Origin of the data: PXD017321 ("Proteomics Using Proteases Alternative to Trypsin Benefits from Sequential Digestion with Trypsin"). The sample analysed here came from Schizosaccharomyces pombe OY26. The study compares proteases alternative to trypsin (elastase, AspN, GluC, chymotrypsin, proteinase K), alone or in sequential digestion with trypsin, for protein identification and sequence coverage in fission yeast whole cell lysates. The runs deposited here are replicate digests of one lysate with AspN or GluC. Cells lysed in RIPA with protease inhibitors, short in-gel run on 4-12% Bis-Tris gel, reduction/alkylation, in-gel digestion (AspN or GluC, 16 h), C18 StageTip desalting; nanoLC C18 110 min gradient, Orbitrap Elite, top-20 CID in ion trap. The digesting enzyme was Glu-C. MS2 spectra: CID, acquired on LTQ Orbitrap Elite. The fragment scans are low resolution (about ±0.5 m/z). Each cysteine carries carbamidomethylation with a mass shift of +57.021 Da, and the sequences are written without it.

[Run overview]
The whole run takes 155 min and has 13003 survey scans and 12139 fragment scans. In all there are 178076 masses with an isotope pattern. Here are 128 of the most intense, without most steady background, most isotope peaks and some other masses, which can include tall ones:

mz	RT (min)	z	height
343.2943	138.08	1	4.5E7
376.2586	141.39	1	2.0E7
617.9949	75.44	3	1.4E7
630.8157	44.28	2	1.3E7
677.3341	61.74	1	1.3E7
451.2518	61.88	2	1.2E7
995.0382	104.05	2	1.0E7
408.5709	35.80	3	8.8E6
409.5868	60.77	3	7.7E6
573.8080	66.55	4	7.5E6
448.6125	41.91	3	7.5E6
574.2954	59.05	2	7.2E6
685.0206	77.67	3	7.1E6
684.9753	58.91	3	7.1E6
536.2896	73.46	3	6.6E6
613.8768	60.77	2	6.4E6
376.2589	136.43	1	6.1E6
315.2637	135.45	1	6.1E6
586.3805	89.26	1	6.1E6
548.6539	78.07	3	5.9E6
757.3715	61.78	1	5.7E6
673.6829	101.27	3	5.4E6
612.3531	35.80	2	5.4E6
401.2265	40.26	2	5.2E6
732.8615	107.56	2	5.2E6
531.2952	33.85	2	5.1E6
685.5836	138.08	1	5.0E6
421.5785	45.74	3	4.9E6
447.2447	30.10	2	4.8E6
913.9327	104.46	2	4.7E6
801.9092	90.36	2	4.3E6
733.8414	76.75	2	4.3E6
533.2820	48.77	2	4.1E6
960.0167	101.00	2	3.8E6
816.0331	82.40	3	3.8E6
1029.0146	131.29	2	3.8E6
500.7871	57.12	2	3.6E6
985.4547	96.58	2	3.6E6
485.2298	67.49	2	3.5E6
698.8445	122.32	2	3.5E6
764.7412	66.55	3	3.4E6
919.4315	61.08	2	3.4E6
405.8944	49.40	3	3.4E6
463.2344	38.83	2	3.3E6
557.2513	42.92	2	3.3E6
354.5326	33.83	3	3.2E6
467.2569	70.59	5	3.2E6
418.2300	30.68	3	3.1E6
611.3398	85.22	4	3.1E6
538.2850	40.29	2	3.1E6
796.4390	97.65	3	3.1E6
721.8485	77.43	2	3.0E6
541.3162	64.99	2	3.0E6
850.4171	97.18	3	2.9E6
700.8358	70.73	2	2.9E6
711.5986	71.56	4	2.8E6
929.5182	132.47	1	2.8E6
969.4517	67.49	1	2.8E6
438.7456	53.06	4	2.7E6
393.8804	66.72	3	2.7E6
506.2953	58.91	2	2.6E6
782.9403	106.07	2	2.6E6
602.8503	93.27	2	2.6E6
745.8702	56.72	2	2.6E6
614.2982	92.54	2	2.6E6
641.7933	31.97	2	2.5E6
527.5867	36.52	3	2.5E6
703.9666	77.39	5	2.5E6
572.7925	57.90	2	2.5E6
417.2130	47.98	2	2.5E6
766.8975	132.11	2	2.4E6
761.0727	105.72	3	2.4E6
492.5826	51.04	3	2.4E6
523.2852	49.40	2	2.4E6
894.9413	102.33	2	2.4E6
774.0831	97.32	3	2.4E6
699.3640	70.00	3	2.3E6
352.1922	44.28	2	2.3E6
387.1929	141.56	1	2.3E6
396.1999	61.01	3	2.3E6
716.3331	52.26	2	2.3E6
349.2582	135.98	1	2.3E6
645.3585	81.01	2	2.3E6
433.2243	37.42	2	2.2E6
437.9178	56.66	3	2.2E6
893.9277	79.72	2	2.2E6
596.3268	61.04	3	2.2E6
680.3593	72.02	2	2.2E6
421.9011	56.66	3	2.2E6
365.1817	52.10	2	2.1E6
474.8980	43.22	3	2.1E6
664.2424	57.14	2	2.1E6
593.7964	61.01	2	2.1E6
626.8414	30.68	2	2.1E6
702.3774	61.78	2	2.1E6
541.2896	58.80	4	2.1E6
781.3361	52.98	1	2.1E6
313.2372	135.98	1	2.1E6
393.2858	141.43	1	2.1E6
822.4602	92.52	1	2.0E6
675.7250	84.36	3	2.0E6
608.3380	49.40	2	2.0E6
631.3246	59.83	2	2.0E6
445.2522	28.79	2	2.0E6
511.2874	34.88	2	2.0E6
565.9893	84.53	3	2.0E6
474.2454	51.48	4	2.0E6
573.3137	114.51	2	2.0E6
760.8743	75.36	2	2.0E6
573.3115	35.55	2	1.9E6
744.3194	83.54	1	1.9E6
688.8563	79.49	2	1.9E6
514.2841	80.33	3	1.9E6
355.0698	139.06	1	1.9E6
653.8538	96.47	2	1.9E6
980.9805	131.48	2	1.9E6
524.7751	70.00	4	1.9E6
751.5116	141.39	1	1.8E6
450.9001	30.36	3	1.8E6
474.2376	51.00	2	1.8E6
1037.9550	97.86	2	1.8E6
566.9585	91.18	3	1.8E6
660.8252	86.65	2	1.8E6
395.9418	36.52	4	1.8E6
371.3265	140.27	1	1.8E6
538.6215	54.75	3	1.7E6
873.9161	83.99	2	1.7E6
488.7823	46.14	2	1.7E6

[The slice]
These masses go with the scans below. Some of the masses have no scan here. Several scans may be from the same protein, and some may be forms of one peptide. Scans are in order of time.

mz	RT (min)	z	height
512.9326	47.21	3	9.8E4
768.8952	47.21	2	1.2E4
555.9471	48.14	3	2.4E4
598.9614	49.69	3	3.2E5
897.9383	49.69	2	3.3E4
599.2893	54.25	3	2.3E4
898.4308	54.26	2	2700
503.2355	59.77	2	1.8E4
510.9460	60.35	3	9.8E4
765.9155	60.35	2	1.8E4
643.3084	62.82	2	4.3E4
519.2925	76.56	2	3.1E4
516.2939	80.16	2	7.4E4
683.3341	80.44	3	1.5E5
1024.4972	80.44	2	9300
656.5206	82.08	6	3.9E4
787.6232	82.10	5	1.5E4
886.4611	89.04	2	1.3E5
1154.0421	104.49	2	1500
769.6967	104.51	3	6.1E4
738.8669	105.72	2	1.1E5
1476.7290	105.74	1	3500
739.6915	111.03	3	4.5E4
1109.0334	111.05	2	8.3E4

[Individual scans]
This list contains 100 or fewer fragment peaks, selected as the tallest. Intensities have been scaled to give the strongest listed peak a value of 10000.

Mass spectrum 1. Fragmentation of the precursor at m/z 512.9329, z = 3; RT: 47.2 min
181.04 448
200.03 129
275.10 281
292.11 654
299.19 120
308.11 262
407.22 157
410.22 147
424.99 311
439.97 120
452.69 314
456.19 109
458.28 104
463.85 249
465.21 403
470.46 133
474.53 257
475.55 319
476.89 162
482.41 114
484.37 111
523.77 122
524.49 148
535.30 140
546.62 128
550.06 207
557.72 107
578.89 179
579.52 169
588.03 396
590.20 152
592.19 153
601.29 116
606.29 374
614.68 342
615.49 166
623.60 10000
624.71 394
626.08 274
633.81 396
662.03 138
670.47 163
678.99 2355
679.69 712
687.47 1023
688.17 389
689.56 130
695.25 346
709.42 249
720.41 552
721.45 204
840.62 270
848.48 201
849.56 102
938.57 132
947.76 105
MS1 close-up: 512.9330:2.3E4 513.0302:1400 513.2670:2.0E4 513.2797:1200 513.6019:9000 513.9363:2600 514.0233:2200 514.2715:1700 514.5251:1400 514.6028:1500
Top hit: YQAQVVKNAKVCE [very high, 99%]
Peak assignments:
b2-NH3 275.10
b2 292.11
y2 308.11
y7^2+ 424.99
y8^2+ 474.53
y10^2+ 588.03
y5 606.29
y11^2+ 623.60
y12^2+ 687.47
y6 720.41
y6 isotope 721.45
y7 848.48
y7 isotope 849.56

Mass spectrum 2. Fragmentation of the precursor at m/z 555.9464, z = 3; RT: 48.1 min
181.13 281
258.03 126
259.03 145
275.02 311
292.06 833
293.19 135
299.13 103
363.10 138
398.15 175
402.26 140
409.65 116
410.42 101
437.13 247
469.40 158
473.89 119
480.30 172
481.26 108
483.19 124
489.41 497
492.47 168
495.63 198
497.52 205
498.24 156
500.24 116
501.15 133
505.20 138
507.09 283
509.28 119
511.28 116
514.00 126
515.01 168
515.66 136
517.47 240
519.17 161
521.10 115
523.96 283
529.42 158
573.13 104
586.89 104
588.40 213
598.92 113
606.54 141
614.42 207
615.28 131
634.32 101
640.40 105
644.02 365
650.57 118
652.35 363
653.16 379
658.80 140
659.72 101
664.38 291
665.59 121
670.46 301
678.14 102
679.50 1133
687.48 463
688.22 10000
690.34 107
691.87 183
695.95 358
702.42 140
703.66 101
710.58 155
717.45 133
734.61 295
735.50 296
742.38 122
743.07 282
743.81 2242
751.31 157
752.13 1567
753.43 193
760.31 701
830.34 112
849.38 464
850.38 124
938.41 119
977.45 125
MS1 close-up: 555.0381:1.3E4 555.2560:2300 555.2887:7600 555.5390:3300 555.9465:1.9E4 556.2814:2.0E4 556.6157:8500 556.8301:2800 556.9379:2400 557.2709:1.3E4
Against scan 1, this peptide measures about 129.04 Da heavier. Shared peaks include that scan's b2. Moved by the same mass, divided by the ion's charge: scan 1's y2 to 437.13 (y3 here), y5 to 735.50 (y6 here), y6 to 849.38 (y7 here), y7^2+ to 489.41 (y8^2+ here), y10^2+ to 652.35 (y11^2+ here).
Top hit: YQAQVVKNAKVCEE [very high, 98%]
Peak assignments:
b2-NH3 275.02
b2 292.06
y3 437.13
y8^2+ 489.41
y10^2+ 588.40
y11^2+ 652.35
y5 664.38
y12^2+ 688.22
y6 735.50
y13-H2O^2+ 743.07
y13-NH3^2+ 743.81
y13^2+ 752.13
y7 849.38
y7 isotope 850.38

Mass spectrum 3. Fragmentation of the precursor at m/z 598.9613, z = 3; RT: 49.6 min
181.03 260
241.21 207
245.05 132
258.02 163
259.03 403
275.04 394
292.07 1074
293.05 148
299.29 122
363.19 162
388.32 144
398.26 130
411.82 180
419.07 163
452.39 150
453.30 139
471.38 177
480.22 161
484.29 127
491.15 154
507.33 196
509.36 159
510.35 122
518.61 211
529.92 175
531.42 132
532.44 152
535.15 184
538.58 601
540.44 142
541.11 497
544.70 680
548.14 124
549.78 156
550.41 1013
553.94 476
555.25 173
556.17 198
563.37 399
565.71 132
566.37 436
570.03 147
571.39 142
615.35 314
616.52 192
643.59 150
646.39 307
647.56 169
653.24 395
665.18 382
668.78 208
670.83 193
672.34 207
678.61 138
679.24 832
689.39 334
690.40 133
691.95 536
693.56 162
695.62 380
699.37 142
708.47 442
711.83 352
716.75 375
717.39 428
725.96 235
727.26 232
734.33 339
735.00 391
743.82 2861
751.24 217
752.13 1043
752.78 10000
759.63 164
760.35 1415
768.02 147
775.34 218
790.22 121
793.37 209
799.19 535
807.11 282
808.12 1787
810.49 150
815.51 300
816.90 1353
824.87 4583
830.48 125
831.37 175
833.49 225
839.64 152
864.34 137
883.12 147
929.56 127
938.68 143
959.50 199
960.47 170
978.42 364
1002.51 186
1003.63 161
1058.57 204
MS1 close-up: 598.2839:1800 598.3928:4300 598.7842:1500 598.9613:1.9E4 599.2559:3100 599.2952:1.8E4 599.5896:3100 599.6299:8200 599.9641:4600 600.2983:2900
Against scan 2, the neutral mass is about 129.04 Da heavier. The peaks in common include scan 2's b2. Shifted by that mass, divided by the ion's charge: scan 2's y5 to 793.37 (y6 here), y7 to 978.42 (y8 here), y8^2+ to 553.94 (y9^2+ here), y11^2+ to 716.75 (y12^2+ here), y12^2+ to 752.78 (y13^2+ here).
Top hit: YQAQVVKNAKVCEEE [very high, 99%]
Peak assignments:
y2-H2O 259.03
b2-NH3 275.04
b2 292.07
b14^3+ 550.41
y9^2+ 553.94
b11^2+ 615.35
y5 665.18
b6-NH3 672.34
b6 689.39
b6 isotope 690.40
b12^2+ 695.62
y12^2+ 716.75
y13-NH3^2+ or y13-H2O^2+ 743.82
y13^2+ 752.78
b13^2+ 760.35
y6-H2O 775.34
y6 793.37
y14^2+ 816.90
b14^2+ 824.87
y8 978.42

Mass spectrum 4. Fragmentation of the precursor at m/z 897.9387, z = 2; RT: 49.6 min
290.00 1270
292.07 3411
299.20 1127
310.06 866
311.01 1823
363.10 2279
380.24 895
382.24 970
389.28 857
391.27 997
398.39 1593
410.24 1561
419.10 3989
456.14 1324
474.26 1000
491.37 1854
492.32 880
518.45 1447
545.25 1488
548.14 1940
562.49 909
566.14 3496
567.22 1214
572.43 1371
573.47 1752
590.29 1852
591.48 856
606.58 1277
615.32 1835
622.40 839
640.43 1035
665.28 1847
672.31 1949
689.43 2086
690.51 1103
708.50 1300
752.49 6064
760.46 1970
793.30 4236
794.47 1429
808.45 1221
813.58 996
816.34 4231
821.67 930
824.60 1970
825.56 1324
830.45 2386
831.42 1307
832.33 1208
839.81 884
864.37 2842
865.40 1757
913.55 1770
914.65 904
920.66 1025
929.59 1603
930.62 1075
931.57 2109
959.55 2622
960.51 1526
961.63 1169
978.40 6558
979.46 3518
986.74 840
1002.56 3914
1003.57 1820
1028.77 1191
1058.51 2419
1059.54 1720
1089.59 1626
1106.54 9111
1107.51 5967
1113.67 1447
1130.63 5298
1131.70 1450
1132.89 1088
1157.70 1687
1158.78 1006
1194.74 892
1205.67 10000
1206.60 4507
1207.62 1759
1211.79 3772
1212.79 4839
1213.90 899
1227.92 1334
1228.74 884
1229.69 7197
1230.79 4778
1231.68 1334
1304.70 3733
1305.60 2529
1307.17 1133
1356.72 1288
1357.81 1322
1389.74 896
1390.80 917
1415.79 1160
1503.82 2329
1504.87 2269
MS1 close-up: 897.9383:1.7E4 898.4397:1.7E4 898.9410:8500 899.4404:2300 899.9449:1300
The same neutral mass as scan 3, at another charge and at about the same time. Recurring here: scan 3's b2, b6, y5, y6, y8 and y13^2+.
Top hit: YQAQVVKNAKVCEEE [very high, 99%]
Peak assignments:
b2 292.07
b3 363.10
b4-NH3 474.26
b4 491.37
y4-H2O 548.14
y4 566.14
y4 isotope 567.22
b5 590.29
b5 isotope 591.48
y5 665.28
b6-NH3 672.31
b6 689.43
b6 isotope 690.51
y13^2+ 752.49
y6 793.30
y6 isotope 794.47
y14^2+ 816.34
y7 864.37
y7 isotope 865.40
b8-H2O 913.55
b8-H2O isotope 914.65
b8 931.57
y8 978.40
y8 isotope 979.46
b9 1002.56
b9 isotope 1003.57
y9 1106.54
y9 isotope 1107.51
b10 1130.63
b10 isotope 1131.70
y10 1205.67
y10 isotope 1206.60
b11 1229.69
b11 isotope 1230.79
y11 1304.70
y11 isotope 1305.60
b12 1389.74
b12 isotope 1390.80
y13 1503.82
y13 isotope 1504.87

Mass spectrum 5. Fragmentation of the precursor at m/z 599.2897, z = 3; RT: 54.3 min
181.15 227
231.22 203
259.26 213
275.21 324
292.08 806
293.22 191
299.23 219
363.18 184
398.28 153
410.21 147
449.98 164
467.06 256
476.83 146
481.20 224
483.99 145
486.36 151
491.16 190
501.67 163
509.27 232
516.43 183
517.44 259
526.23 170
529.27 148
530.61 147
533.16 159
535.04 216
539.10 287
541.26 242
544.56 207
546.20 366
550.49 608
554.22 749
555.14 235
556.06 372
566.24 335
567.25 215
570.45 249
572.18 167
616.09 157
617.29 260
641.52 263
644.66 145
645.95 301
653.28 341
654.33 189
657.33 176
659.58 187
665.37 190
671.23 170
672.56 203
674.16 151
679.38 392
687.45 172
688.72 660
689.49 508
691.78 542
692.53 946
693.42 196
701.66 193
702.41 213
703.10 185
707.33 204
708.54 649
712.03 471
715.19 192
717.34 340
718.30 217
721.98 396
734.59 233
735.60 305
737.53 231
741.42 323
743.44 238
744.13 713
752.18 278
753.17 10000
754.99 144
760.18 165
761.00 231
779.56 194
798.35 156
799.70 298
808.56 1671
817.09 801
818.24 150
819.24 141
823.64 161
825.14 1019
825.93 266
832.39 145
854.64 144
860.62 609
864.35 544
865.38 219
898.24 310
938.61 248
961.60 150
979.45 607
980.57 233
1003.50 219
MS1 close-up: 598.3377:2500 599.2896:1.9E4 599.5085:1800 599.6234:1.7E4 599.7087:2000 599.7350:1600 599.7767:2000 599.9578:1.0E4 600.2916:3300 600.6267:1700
Compared with scan 3, this peptide measures about 0.99 Da heavier. Recurring here: that scan's b2, b14^2+, y9^2+, y13^2+ and y14^2+.
Top hit: YQAQVVKN(+0.98)AKVCEEE [very high, 98%]
Peak assignments:
b2 292.08
y9^2+ 554.22
y11^2+ 653.28
y12^2+ 717.34
y13^2+ 753.17
y14^2+ 817.09
b14^2+ 825.14
y7 864.35
y7 isotope 865.38
y8 979.45
y8 isotope 980.57
b9 1003.50

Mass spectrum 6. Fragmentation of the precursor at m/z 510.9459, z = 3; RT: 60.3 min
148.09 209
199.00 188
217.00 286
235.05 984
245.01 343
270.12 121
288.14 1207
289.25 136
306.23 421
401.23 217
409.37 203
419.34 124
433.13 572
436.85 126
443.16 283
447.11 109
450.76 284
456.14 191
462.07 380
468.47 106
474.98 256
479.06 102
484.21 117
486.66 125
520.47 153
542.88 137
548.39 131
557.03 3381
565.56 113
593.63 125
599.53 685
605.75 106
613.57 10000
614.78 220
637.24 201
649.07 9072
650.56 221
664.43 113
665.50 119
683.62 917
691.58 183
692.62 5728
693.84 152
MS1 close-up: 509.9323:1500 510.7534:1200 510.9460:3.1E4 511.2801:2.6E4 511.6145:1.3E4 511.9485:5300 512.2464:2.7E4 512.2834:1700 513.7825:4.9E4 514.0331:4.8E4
Top hit: ADRQRSSVVLIASE [high, 90%]
Peak assignments:
y1 148.09
y2-H2O 217.00
y2 235.05
y3-H2O 288.14
y3 306.23
b8^2+ 450.76
b10^2+ 557.03
b11^2+ 613.57
b12^2+ 649.07
b13-H2O^2+ 683.62
b13^2+ 692.62

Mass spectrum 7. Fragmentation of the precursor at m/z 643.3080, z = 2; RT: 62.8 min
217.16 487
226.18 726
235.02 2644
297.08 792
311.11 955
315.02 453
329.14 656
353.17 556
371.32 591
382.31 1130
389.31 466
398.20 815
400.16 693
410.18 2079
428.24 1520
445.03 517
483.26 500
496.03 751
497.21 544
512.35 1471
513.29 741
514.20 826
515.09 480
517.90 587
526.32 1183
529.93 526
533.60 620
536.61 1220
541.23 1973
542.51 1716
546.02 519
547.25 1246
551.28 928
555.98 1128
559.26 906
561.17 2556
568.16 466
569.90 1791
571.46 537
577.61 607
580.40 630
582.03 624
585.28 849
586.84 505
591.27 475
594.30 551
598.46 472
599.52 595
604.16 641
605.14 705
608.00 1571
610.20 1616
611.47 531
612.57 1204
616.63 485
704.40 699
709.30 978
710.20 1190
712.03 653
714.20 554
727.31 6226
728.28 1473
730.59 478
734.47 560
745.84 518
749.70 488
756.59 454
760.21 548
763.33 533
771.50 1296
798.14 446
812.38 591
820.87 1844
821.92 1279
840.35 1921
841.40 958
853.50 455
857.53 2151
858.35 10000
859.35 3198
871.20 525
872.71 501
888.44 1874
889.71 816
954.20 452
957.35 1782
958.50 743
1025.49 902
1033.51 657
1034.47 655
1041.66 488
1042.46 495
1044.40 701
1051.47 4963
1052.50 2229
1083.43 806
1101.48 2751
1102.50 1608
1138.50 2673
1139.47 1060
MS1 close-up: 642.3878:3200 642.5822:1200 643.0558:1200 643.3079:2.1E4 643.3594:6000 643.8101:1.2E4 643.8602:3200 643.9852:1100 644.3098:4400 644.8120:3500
Top hit: ALGSVMSNKYSE [very high, 99%]
Peak assignments:
y2-H2O 217.16
y2 235.02
b4-H2O 311.11
b4 329.14
y3 398.20
a5 400.16
b5-H2O 410.18
b5 428.24
y4 526.32
b6-H2O 541.23
y10^2+ 551.28
b6 559.26
b11^2+ 569.90
y11^2+ 608.00
y6-H2O 709.30
y6 727.31
y6 isotope 728.28
y7-H2O 840.35
y7-H2O isotope 841.40
y7 858.35
y7 isotope 859.35
b9 888.44
y8 957.35
y8 isotope 958.50
b10-H2O 1033.51
y9 1044.40
b10 1051.47
b10 isotope 1052.50
y10-H2O 1083.43
y10 1101.48
y10 isotope 1102.50
b11 1138.50
b11 isotope 1139.47

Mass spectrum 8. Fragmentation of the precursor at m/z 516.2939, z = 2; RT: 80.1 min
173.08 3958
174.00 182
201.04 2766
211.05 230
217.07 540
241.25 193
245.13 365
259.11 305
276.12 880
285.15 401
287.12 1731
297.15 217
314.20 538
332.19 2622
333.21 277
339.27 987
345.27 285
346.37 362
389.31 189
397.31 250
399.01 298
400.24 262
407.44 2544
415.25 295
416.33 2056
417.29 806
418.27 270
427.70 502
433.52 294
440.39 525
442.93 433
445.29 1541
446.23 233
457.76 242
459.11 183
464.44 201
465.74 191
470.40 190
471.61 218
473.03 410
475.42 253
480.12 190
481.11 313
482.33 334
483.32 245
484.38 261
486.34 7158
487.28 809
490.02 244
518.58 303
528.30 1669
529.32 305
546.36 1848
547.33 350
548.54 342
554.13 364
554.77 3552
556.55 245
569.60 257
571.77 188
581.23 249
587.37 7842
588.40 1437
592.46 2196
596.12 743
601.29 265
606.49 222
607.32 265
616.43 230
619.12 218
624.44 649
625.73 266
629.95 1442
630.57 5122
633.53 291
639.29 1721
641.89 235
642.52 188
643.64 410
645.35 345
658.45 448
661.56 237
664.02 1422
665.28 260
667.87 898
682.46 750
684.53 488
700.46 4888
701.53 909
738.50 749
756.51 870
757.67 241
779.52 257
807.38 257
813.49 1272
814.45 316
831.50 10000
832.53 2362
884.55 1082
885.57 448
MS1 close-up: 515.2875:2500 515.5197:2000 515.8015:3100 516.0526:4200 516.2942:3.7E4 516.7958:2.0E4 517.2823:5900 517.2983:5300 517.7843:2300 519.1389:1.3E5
Top hit: SIMLTPLKE [very high, 99%]
Peak assignments:
a2 173.08
b2 201.04
y2-NH3 259.11
y2 276.12
b3-H2O 314.20
b3 332.19
y3 389.31
y7-H2O^2+ 407.44
y7^2+ 416.33
b4 445.29
b4 isotope 446.23
y4 486.34
y4 isotope 487.28
b5-H2O 528.30
b5-H2O isotope 529.32
b5 546.36
b5 isotope 547.33
y5 587.37
y5 isotope 588.40
y6-H2O 682.46
y6 700.46
y6 isotope 701.53
b7-H2O 738.50
b7 756.51
b7 isotope 757.67
y7-H2O 813.49
y7 831.50
y7 isotope 832.53
b8 884.55
b8 isotope 885.57

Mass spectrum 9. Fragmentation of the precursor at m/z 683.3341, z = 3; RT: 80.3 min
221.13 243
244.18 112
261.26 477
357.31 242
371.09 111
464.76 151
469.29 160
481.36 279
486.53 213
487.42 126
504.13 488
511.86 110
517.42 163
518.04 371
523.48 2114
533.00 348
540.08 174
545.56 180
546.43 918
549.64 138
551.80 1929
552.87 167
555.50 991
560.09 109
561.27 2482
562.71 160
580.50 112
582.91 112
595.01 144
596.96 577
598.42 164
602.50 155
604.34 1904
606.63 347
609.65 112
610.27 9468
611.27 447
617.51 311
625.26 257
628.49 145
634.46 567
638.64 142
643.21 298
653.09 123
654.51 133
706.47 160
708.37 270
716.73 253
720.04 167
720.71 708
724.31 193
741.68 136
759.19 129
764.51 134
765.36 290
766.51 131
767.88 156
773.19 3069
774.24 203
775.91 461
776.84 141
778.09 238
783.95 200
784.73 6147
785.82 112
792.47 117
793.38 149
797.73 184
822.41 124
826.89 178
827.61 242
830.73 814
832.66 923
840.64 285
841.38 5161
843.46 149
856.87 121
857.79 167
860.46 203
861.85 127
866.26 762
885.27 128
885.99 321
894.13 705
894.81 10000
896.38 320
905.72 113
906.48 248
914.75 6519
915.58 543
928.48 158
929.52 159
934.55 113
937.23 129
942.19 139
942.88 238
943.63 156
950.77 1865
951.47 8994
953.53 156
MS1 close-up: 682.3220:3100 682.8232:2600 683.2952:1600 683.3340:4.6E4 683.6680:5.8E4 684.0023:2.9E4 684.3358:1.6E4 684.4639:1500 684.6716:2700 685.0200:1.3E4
Top hit: GYPGARYYGGNKFIDQIE [very high, 99%]
Peak assignments:
b2 221.13
y2 261.26
y9-H2O^2+ 523.48
y10-H2O^2+ 551.80
y10^2+ 561.27
y16-H2O^3+ or y16-NH3^3+ 604.34
y16^3+ 610.27
y5 617.51
b7 765.36
b7 isotope 766.51
b14^2+ 773.19
b15^2+ 830.73
b16^2+ 894.81
y16^2+ 914.75
b17^2+ 950.77

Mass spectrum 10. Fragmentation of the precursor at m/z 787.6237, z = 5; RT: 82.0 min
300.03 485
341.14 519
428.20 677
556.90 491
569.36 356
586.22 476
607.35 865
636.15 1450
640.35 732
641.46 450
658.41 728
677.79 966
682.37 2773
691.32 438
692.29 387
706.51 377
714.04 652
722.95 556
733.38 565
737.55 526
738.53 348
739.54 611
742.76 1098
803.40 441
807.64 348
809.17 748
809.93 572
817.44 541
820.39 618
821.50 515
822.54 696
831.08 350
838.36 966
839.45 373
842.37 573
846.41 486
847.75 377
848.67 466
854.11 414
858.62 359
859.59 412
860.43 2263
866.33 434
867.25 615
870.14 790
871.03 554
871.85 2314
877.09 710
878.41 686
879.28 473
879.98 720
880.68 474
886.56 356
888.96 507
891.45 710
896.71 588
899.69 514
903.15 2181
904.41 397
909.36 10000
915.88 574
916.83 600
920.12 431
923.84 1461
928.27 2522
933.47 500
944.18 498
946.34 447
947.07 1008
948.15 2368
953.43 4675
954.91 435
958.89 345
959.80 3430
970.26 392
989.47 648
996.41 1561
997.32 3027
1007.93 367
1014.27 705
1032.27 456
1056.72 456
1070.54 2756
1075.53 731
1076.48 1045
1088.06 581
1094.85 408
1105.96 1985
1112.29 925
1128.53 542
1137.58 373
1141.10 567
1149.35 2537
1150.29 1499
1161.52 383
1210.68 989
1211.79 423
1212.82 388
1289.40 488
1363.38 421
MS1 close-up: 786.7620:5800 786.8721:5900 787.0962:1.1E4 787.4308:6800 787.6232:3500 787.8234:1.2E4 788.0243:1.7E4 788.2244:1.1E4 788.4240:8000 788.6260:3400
Top hit: LINIVTNKNTVPSDKSAFSPSGIRVGTPAMTTRGFKE [very high, 99%]
Peak assignments:
b3 341.14
y5 636.15
y7-H2O 820.39
y7 838.36
y7 isotope 839.45
y18^2+ 953.43
y19^2+ 996.41
y20^2+ 1070.54
y21^2+ 1105.96
y10 1137.58
y22^2+ 1149.35
b11 1210.68
b11 isotope 1211.79

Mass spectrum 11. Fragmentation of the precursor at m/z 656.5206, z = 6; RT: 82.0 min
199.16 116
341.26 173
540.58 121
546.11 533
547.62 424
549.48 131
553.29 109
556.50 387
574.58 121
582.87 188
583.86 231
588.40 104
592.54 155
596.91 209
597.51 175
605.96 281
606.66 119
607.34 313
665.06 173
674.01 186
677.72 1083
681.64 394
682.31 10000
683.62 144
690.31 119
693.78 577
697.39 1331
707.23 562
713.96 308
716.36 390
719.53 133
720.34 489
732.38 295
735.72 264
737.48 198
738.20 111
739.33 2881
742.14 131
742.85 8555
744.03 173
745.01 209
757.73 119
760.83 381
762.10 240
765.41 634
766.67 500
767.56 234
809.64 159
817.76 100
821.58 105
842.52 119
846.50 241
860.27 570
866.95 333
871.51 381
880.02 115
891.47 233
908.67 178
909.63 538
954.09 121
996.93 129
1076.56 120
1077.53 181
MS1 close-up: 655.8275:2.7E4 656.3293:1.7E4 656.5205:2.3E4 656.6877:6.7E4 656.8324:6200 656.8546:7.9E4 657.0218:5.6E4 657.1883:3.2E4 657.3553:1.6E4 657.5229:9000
Top hit: LINIVTNKNTVPSDKSAFSPSGIRVGTPAMTTRGFKE [high, 90%]
Peak assignments:
b10^2+ 556.50
b11^2+ 605.96
b19^3+ 677.72
y6-NH3 720.34

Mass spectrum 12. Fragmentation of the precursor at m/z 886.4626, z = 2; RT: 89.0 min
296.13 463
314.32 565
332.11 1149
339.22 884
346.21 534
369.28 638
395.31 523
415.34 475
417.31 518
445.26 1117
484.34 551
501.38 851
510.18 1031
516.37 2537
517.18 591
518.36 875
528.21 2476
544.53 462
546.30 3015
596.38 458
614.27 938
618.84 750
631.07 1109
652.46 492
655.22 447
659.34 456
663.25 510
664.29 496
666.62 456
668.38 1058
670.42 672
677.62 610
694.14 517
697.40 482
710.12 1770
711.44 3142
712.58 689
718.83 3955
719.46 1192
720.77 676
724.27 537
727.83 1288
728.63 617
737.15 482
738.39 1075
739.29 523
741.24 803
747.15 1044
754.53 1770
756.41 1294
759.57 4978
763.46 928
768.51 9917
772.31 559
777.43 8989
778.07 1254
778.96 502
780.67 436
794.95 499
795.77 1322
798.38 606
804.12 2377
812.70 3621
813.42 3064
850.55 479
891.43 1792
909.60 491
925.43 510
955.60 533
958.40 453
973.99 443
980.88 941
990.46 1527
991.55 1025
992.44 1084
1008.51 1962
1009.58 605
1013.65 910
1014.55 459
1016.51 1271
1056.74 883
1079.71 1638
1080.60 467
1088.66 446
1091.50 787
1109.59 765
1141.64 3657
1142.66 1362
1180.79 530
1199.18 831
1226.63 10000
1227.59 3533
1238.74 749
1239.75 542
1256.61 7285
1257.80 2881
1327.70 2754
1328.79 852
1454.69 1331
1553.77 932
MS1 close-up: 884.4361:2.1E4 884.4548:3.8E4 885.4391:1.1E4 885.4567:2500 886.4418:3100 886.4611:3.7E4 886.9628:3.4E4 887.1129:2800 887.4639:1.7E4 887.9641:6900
Against scan 8, this peptide measures about 740.34 Da heavier. The peaks in common include scan 8's b3, b4, b5 and b7. Shifted by that mass: that scan's y2 to 1016.51 (y9 here), y4 to 1226.63 (y11 here), y5 to 1327.70 (y12 here).
Top hit: SIMLTPLKEQDPTVAE [very high, 99%]
Peak assignments:
b3 332.11
a4 417.31
b4 445.26
y5 516.37
y5 isotope 517.18
a5 518.36
b5-H2O 528.21
b5 546.30
y6-NH3 or y11^2+ 614.27
b7-H2O 738.39
b7-H2O isotope 739.29
b7 756.41
b14^2+ or y14-H2O^2+ 777.43
b15^2+ 813.42
b9 1013.65
b9 isotope 1014.55
y9 1016.51
b10 1141.64
b10 isotope 1142.66
y11 1226.63
y11 isotope 1227.59
b11-H2O 1238.74
b11 1256.61
b11 isotope 1257.80
y12 1327.70
y12 isotope 1328.79
b13 1454.69
b14 or y14-H2O 1553.77

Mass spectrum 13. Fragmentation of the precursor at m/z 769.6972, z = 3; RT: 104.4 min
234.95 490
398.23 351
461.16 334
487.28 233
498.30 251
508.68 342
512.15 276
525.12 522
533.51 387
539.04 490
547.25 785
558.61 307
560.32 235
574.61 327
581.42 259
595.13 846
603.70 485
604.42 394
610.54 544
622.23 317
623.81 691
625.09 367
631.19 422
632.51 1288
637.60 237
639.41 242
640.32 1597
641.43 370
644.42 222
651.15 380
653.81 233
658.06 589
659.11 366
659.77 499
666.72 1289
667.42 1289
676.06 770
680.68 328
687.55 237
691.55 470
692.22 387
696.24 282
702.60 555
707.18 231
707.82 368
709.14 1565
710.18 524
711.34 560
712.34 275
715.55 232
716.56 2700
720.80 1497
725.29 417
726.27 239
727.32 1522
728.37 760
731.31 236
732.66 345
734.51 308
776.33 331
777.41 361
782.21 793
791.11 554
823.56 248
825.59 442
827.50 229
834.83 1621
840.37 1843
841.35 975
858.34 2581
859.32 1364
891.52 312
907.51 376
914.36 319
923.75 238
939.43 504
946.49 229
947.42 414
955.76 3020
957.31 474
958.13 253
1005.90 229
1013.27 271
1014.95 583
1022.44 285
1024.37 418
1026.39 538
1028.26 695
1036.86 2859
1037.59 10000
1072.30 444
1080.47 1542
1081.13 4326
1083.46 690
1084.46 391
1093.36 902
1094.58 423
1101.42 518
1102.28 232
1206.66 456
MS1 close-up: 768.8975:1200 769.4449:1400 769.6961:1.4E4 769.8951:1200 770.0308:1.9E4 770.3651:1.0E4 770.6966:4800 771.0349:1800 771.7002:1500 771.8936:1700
Against scan 7, the neutral mass is about 1021.47 Da heavier. Shared peaks include that scan's y3, y6, y7 and y10. Shifted by that mass, divided by the ion's charge: scan 7's b11^2+ to 1080.47 (b20^2+ here).
Top hit: NFTSRAVMDALGSVMSNKYSE [very high, 99%]
Peak assignments:
y3 398.23
b11-H2O^2+ or b11-NH3^2+ 595.13
b12^2+ 632.51
y5 640.32
y5 isotope 641.43
b13-H2O^2+ 666.72
b14-H2O^2+ 716.56
b20^3+ 720.80
y6 727.32
y6 isotope 728.37
b7 776.33
b16^2+ 834.83
y7-H2O 840.37
y7-H2O isotope 841.35
y7 858.34
y7 isotope 859.32
b8 907.51
b18^2+ 955.76
b9 1022.44
b19^2+ 1036.86
b20^2+ 1080.47
b10 1093.36
y10 1101.42
y10 isotope 1102.28
b11 1206.66

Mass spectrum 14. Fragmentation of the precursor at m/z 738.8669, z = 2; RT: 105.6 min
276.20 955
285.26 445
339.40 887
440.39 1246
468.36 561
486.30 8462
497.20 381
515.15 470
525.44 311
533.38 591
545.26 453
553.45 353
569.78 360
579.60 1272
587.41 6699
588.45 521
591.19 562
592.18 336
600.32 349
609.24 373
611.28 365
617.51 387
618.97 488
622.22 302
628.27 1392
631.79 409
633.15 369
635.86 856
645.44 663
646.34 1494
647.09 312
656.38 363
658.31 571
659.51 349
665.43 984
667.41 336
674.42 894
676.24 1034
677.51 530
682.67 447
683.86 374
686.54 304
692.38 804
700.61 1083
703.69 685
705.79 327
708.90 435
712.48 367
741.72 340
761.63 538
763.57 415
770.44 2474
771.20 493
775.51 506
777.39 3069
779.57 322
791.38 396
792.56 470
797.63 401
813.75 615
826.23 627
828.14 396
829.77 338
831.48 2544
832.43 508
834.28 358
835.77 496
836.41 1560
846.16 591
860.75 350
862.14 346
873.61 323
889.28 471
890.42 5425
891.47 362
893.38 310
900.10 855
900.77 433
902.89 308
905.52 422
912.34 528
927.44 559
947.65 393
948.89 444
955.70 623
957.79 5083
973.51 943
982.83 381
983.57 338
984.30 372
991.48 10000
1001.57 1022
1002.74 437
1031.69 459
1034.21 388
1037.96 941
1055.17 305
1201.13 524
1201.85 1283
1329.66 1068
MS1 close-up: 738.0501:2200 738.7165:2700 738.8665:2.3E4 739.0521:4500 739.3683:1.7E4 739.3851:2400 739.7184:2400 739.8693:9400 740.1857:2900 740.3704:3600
Against scan 8, the neutral mass is about 445.15 Da heavier. Shared peaks include scan 8's y2, y4, y5, y6 and y7. Moved by the same mass: that scan's b2 to 646.34 (b6 here), b3 to 777.39 (b7 here), b4 to 890.42 (b8 here), b5 to 991.48 (b9 here), b8 to 1329.66 (b12 here).
Top hit: (+42.01)-SSNDSIMLTPLKE [very high, 99%]
Peak assignments:
y2 276.20
y4-H2O 468.36
y4 486.30
b5-H2O 515.15
y5 587.41
y5 isotope 588.45
b6-H2O 628.27
b6 646.34
b12^2+ or y12-H2O^2+ 665.43
y12^2+ 674.42
y6 700.61
b7 777.39
y7 831.48
y7 isotope 832.43
b8 890.42
b8 isotope 891.47
b9-H2O 973.51
b9 991.48
y9 1031.69
b12 1329.66

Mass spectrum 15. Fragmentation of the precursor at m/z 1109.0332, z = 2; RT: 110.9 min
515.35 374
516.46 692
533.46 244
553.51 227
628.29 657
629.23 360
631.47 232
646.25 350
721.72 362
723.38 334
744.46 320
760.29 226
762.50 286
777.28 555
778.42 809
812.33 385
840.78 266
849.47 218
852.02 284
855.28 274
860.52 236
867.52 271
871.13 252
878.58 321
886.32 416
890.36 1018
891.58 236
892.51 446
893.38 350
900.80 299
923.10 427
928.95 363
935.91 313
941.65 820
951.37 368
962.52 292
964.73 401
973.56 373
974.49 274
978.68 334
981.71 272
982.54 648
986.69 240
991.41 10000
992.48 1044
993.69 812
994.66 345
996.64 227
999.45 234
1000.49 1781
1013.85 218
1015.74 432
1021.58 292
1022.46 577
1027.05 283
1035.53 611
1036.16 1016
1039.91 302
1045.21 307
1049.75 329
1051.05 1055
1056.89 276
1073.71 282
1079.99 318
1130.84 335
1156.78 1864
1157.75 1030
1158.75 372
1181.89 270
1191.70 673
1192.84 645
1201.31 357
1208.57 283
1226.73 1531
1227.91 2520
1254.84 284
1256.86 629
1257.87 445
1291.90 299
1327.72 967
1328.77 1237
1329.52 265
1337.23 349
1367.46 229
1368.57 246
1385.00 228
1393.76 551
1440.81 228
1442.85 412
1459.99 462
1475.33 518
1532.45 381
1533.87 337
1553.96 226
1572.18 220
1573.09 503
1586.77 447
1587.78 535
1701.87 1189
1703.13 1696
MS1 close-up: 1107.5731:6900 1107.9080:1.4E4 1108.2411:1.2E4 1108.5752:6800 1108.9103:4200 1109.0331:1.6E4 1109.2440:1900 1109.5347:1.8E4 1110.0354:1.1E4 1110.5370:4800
Against scan 14, this peptide measures about 740.33 Da heavier. The peaks in common include that scan's b6, b7, b8 and b9. Shifted by that mass: scan 14's y4 to 1226.73 (y11 here), y5 to 1327.72 (y12 here).
Top hit: (+42.01)-SSNDSIMLTPLKEQDPTVAE [very high, 99%]
Peak assignments:
b5-H2O 515.35
b6-H2O 628.29
y6 631.47
b6 646.25
b7-NH3 760.29
b7 777.28
b8 890.36
b17-H2O^2+ 941.65
b9-H2O 973.56
b9 991.41
b9 isotope 992.48
y11-H2O 1208.57
y11 1226.73
y12 1327.72
b14 1586.77
b14 isotope 1587.78
b15 1701.87

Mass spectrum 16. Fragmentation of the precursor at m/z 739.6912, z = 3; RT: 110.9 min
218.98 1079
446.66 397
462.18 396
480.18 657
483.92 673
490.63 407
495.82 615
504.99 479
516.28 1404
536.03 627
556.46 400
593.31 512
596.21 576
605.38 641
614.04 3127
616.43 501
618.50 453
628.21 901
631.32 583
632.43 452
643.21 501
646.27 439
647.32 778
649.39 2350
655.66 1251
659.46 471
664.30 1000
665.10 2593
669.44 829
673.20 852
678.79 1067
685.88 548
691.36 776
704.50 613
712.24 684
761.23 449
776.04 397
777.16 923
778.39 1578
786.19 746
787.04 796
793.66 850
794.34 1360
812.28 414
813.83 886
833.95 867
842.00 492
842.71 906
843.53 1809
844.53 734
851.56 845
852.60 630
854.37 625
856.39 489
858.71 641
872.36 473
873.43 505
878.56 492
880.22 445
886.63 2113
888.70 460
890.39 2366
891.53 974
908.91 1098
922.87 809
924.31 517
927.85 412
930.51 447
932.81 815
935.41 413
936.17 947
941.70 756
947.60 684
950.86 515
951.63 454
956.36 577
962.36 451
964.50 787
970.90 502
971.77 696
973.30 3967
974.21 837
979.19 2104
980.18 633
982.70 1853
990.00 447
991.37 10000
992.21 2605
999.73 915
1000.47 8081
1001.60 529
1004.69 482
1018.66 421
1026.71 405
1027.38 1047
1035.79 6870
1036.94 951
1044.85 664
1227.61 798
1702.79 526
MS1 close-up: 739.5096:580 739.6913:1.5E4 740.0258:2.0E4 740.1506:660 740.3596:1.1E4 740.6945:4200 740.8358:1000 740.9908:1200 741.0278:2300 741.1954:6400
The same neutral mass as scan 15, in a different charge state and at about the same time. Recurring here: that scan's b6, b7, b8, b9 and y6.
Top hit: (+42.01)-SSNDSIMLTPLKEQDPTVAE [very high, 99%]
Peak assignments:
y2 218.98
y5 516.28
y11^2+ 614.04
b6-H2O 628.21
y6 631.32
b6 646.27
y12^2+ 664.30
b7 777.16
b14^2+ 794.34
y15-H2O^2+ 833.95
b15^2+ 851.56
b8-H2O 872.36
b8-NH3 873.43
y16^2+ 886.63
b8 890.39
b8 isotope 891.53
b9-H2O 973.30
b9-H2O isotope 974.21
b9 991.37
b9 isotope 992.21
b18^2+ 1000.47
b19^2+ 1035.79

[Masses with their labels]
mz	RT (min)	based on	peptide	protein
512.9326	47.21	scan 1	YQAQVVKNAKVCE	SPAC24C9.12c
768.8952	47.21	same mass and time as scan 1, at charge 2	YQAQVVKNAKVCE	SPAC24C9.12c
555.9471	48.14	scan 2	YQAQVVKNAKVCEE	SPAC24C9.12c
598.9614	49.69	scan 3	YQAQVVKNAKVCEEE	SPAC24C9.12c
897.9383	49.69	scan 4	YQAQVVKNAKVCEEE	SPAC24C9.12c
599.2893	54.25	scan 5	YQAQVVKN(+0.98)AKVCEEE	SPAC24C9.12c
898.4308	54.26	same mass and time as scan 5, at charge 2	YQAQVVKN(+0.98)AKVCEEE	SPAC24C9.12c
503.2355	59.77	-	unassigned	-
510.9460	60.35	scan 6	ADRQRSSVVLIASE	SPAC24C9.12c
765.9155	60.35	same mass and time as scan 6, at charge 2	ADRQRSSVVLIASE	SPAC24C9.12c
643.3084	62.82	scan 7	ALGSVMSNKYSE	SPAC24C9.12c
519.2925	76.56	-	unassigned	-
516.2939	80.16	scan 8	SIMLTPLKE	SPAC24C9.12c
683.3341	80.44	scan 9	GYPGARYYGGNKFIDQIE	SPAC24C9.12c
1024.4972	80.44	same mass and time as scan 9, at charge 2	GYPGARYYGGNKFIDQIE	SPAC24C9.12c
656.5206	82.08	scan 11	LINIVTNKNTVPSDKSAFSPSGIRVGTPAMTTRGFKE	SPAC24C9.12c
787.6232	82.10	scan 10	LINIVTNKNTVPSDKSAFSPSGIRVGTPAMTTRGFKE	SPAC24C9.12c
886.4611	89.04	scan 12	SIMLTPLKEQDPTVAE	SPAC24C9.12c
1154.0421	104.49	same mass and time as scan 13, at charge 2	NFTSRAVMDALGSVMSNKYSE	SPAC24C9.12c
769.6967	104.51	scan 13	NFTSRAVMDALGSVMSNKYSE	SPAC24C9.12c
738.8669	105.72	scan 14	(+42.01)-SSNDSIMLTPLKE	SPAC24C9.12c
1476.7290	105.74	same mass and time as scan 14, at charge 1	(+42.01)-SSNDSIMLTPLKE	SPAC24C9.12c
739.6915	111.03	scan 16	(+42.01)-SSNDSIMLTPLKEQDPTVAE	SPAC24C9.12c
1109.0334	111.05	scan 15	(+42.01)-SSNDSIMLTPLKEQDPTVAE	SPAC24C9.12c

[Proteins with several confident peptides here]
- Scans 1, 2, 3, 4, 5, 6, 7, 8, 9, 10, 11, 12, 13, 14, 15 and 16: 12 peptides of Probable serine hydroxymethyltransferase, cytosolic (SPAC24C9.12c, O13972). These scans cover residues 2-21, 27-79, 312-326 and 364-400 of its 467 residues.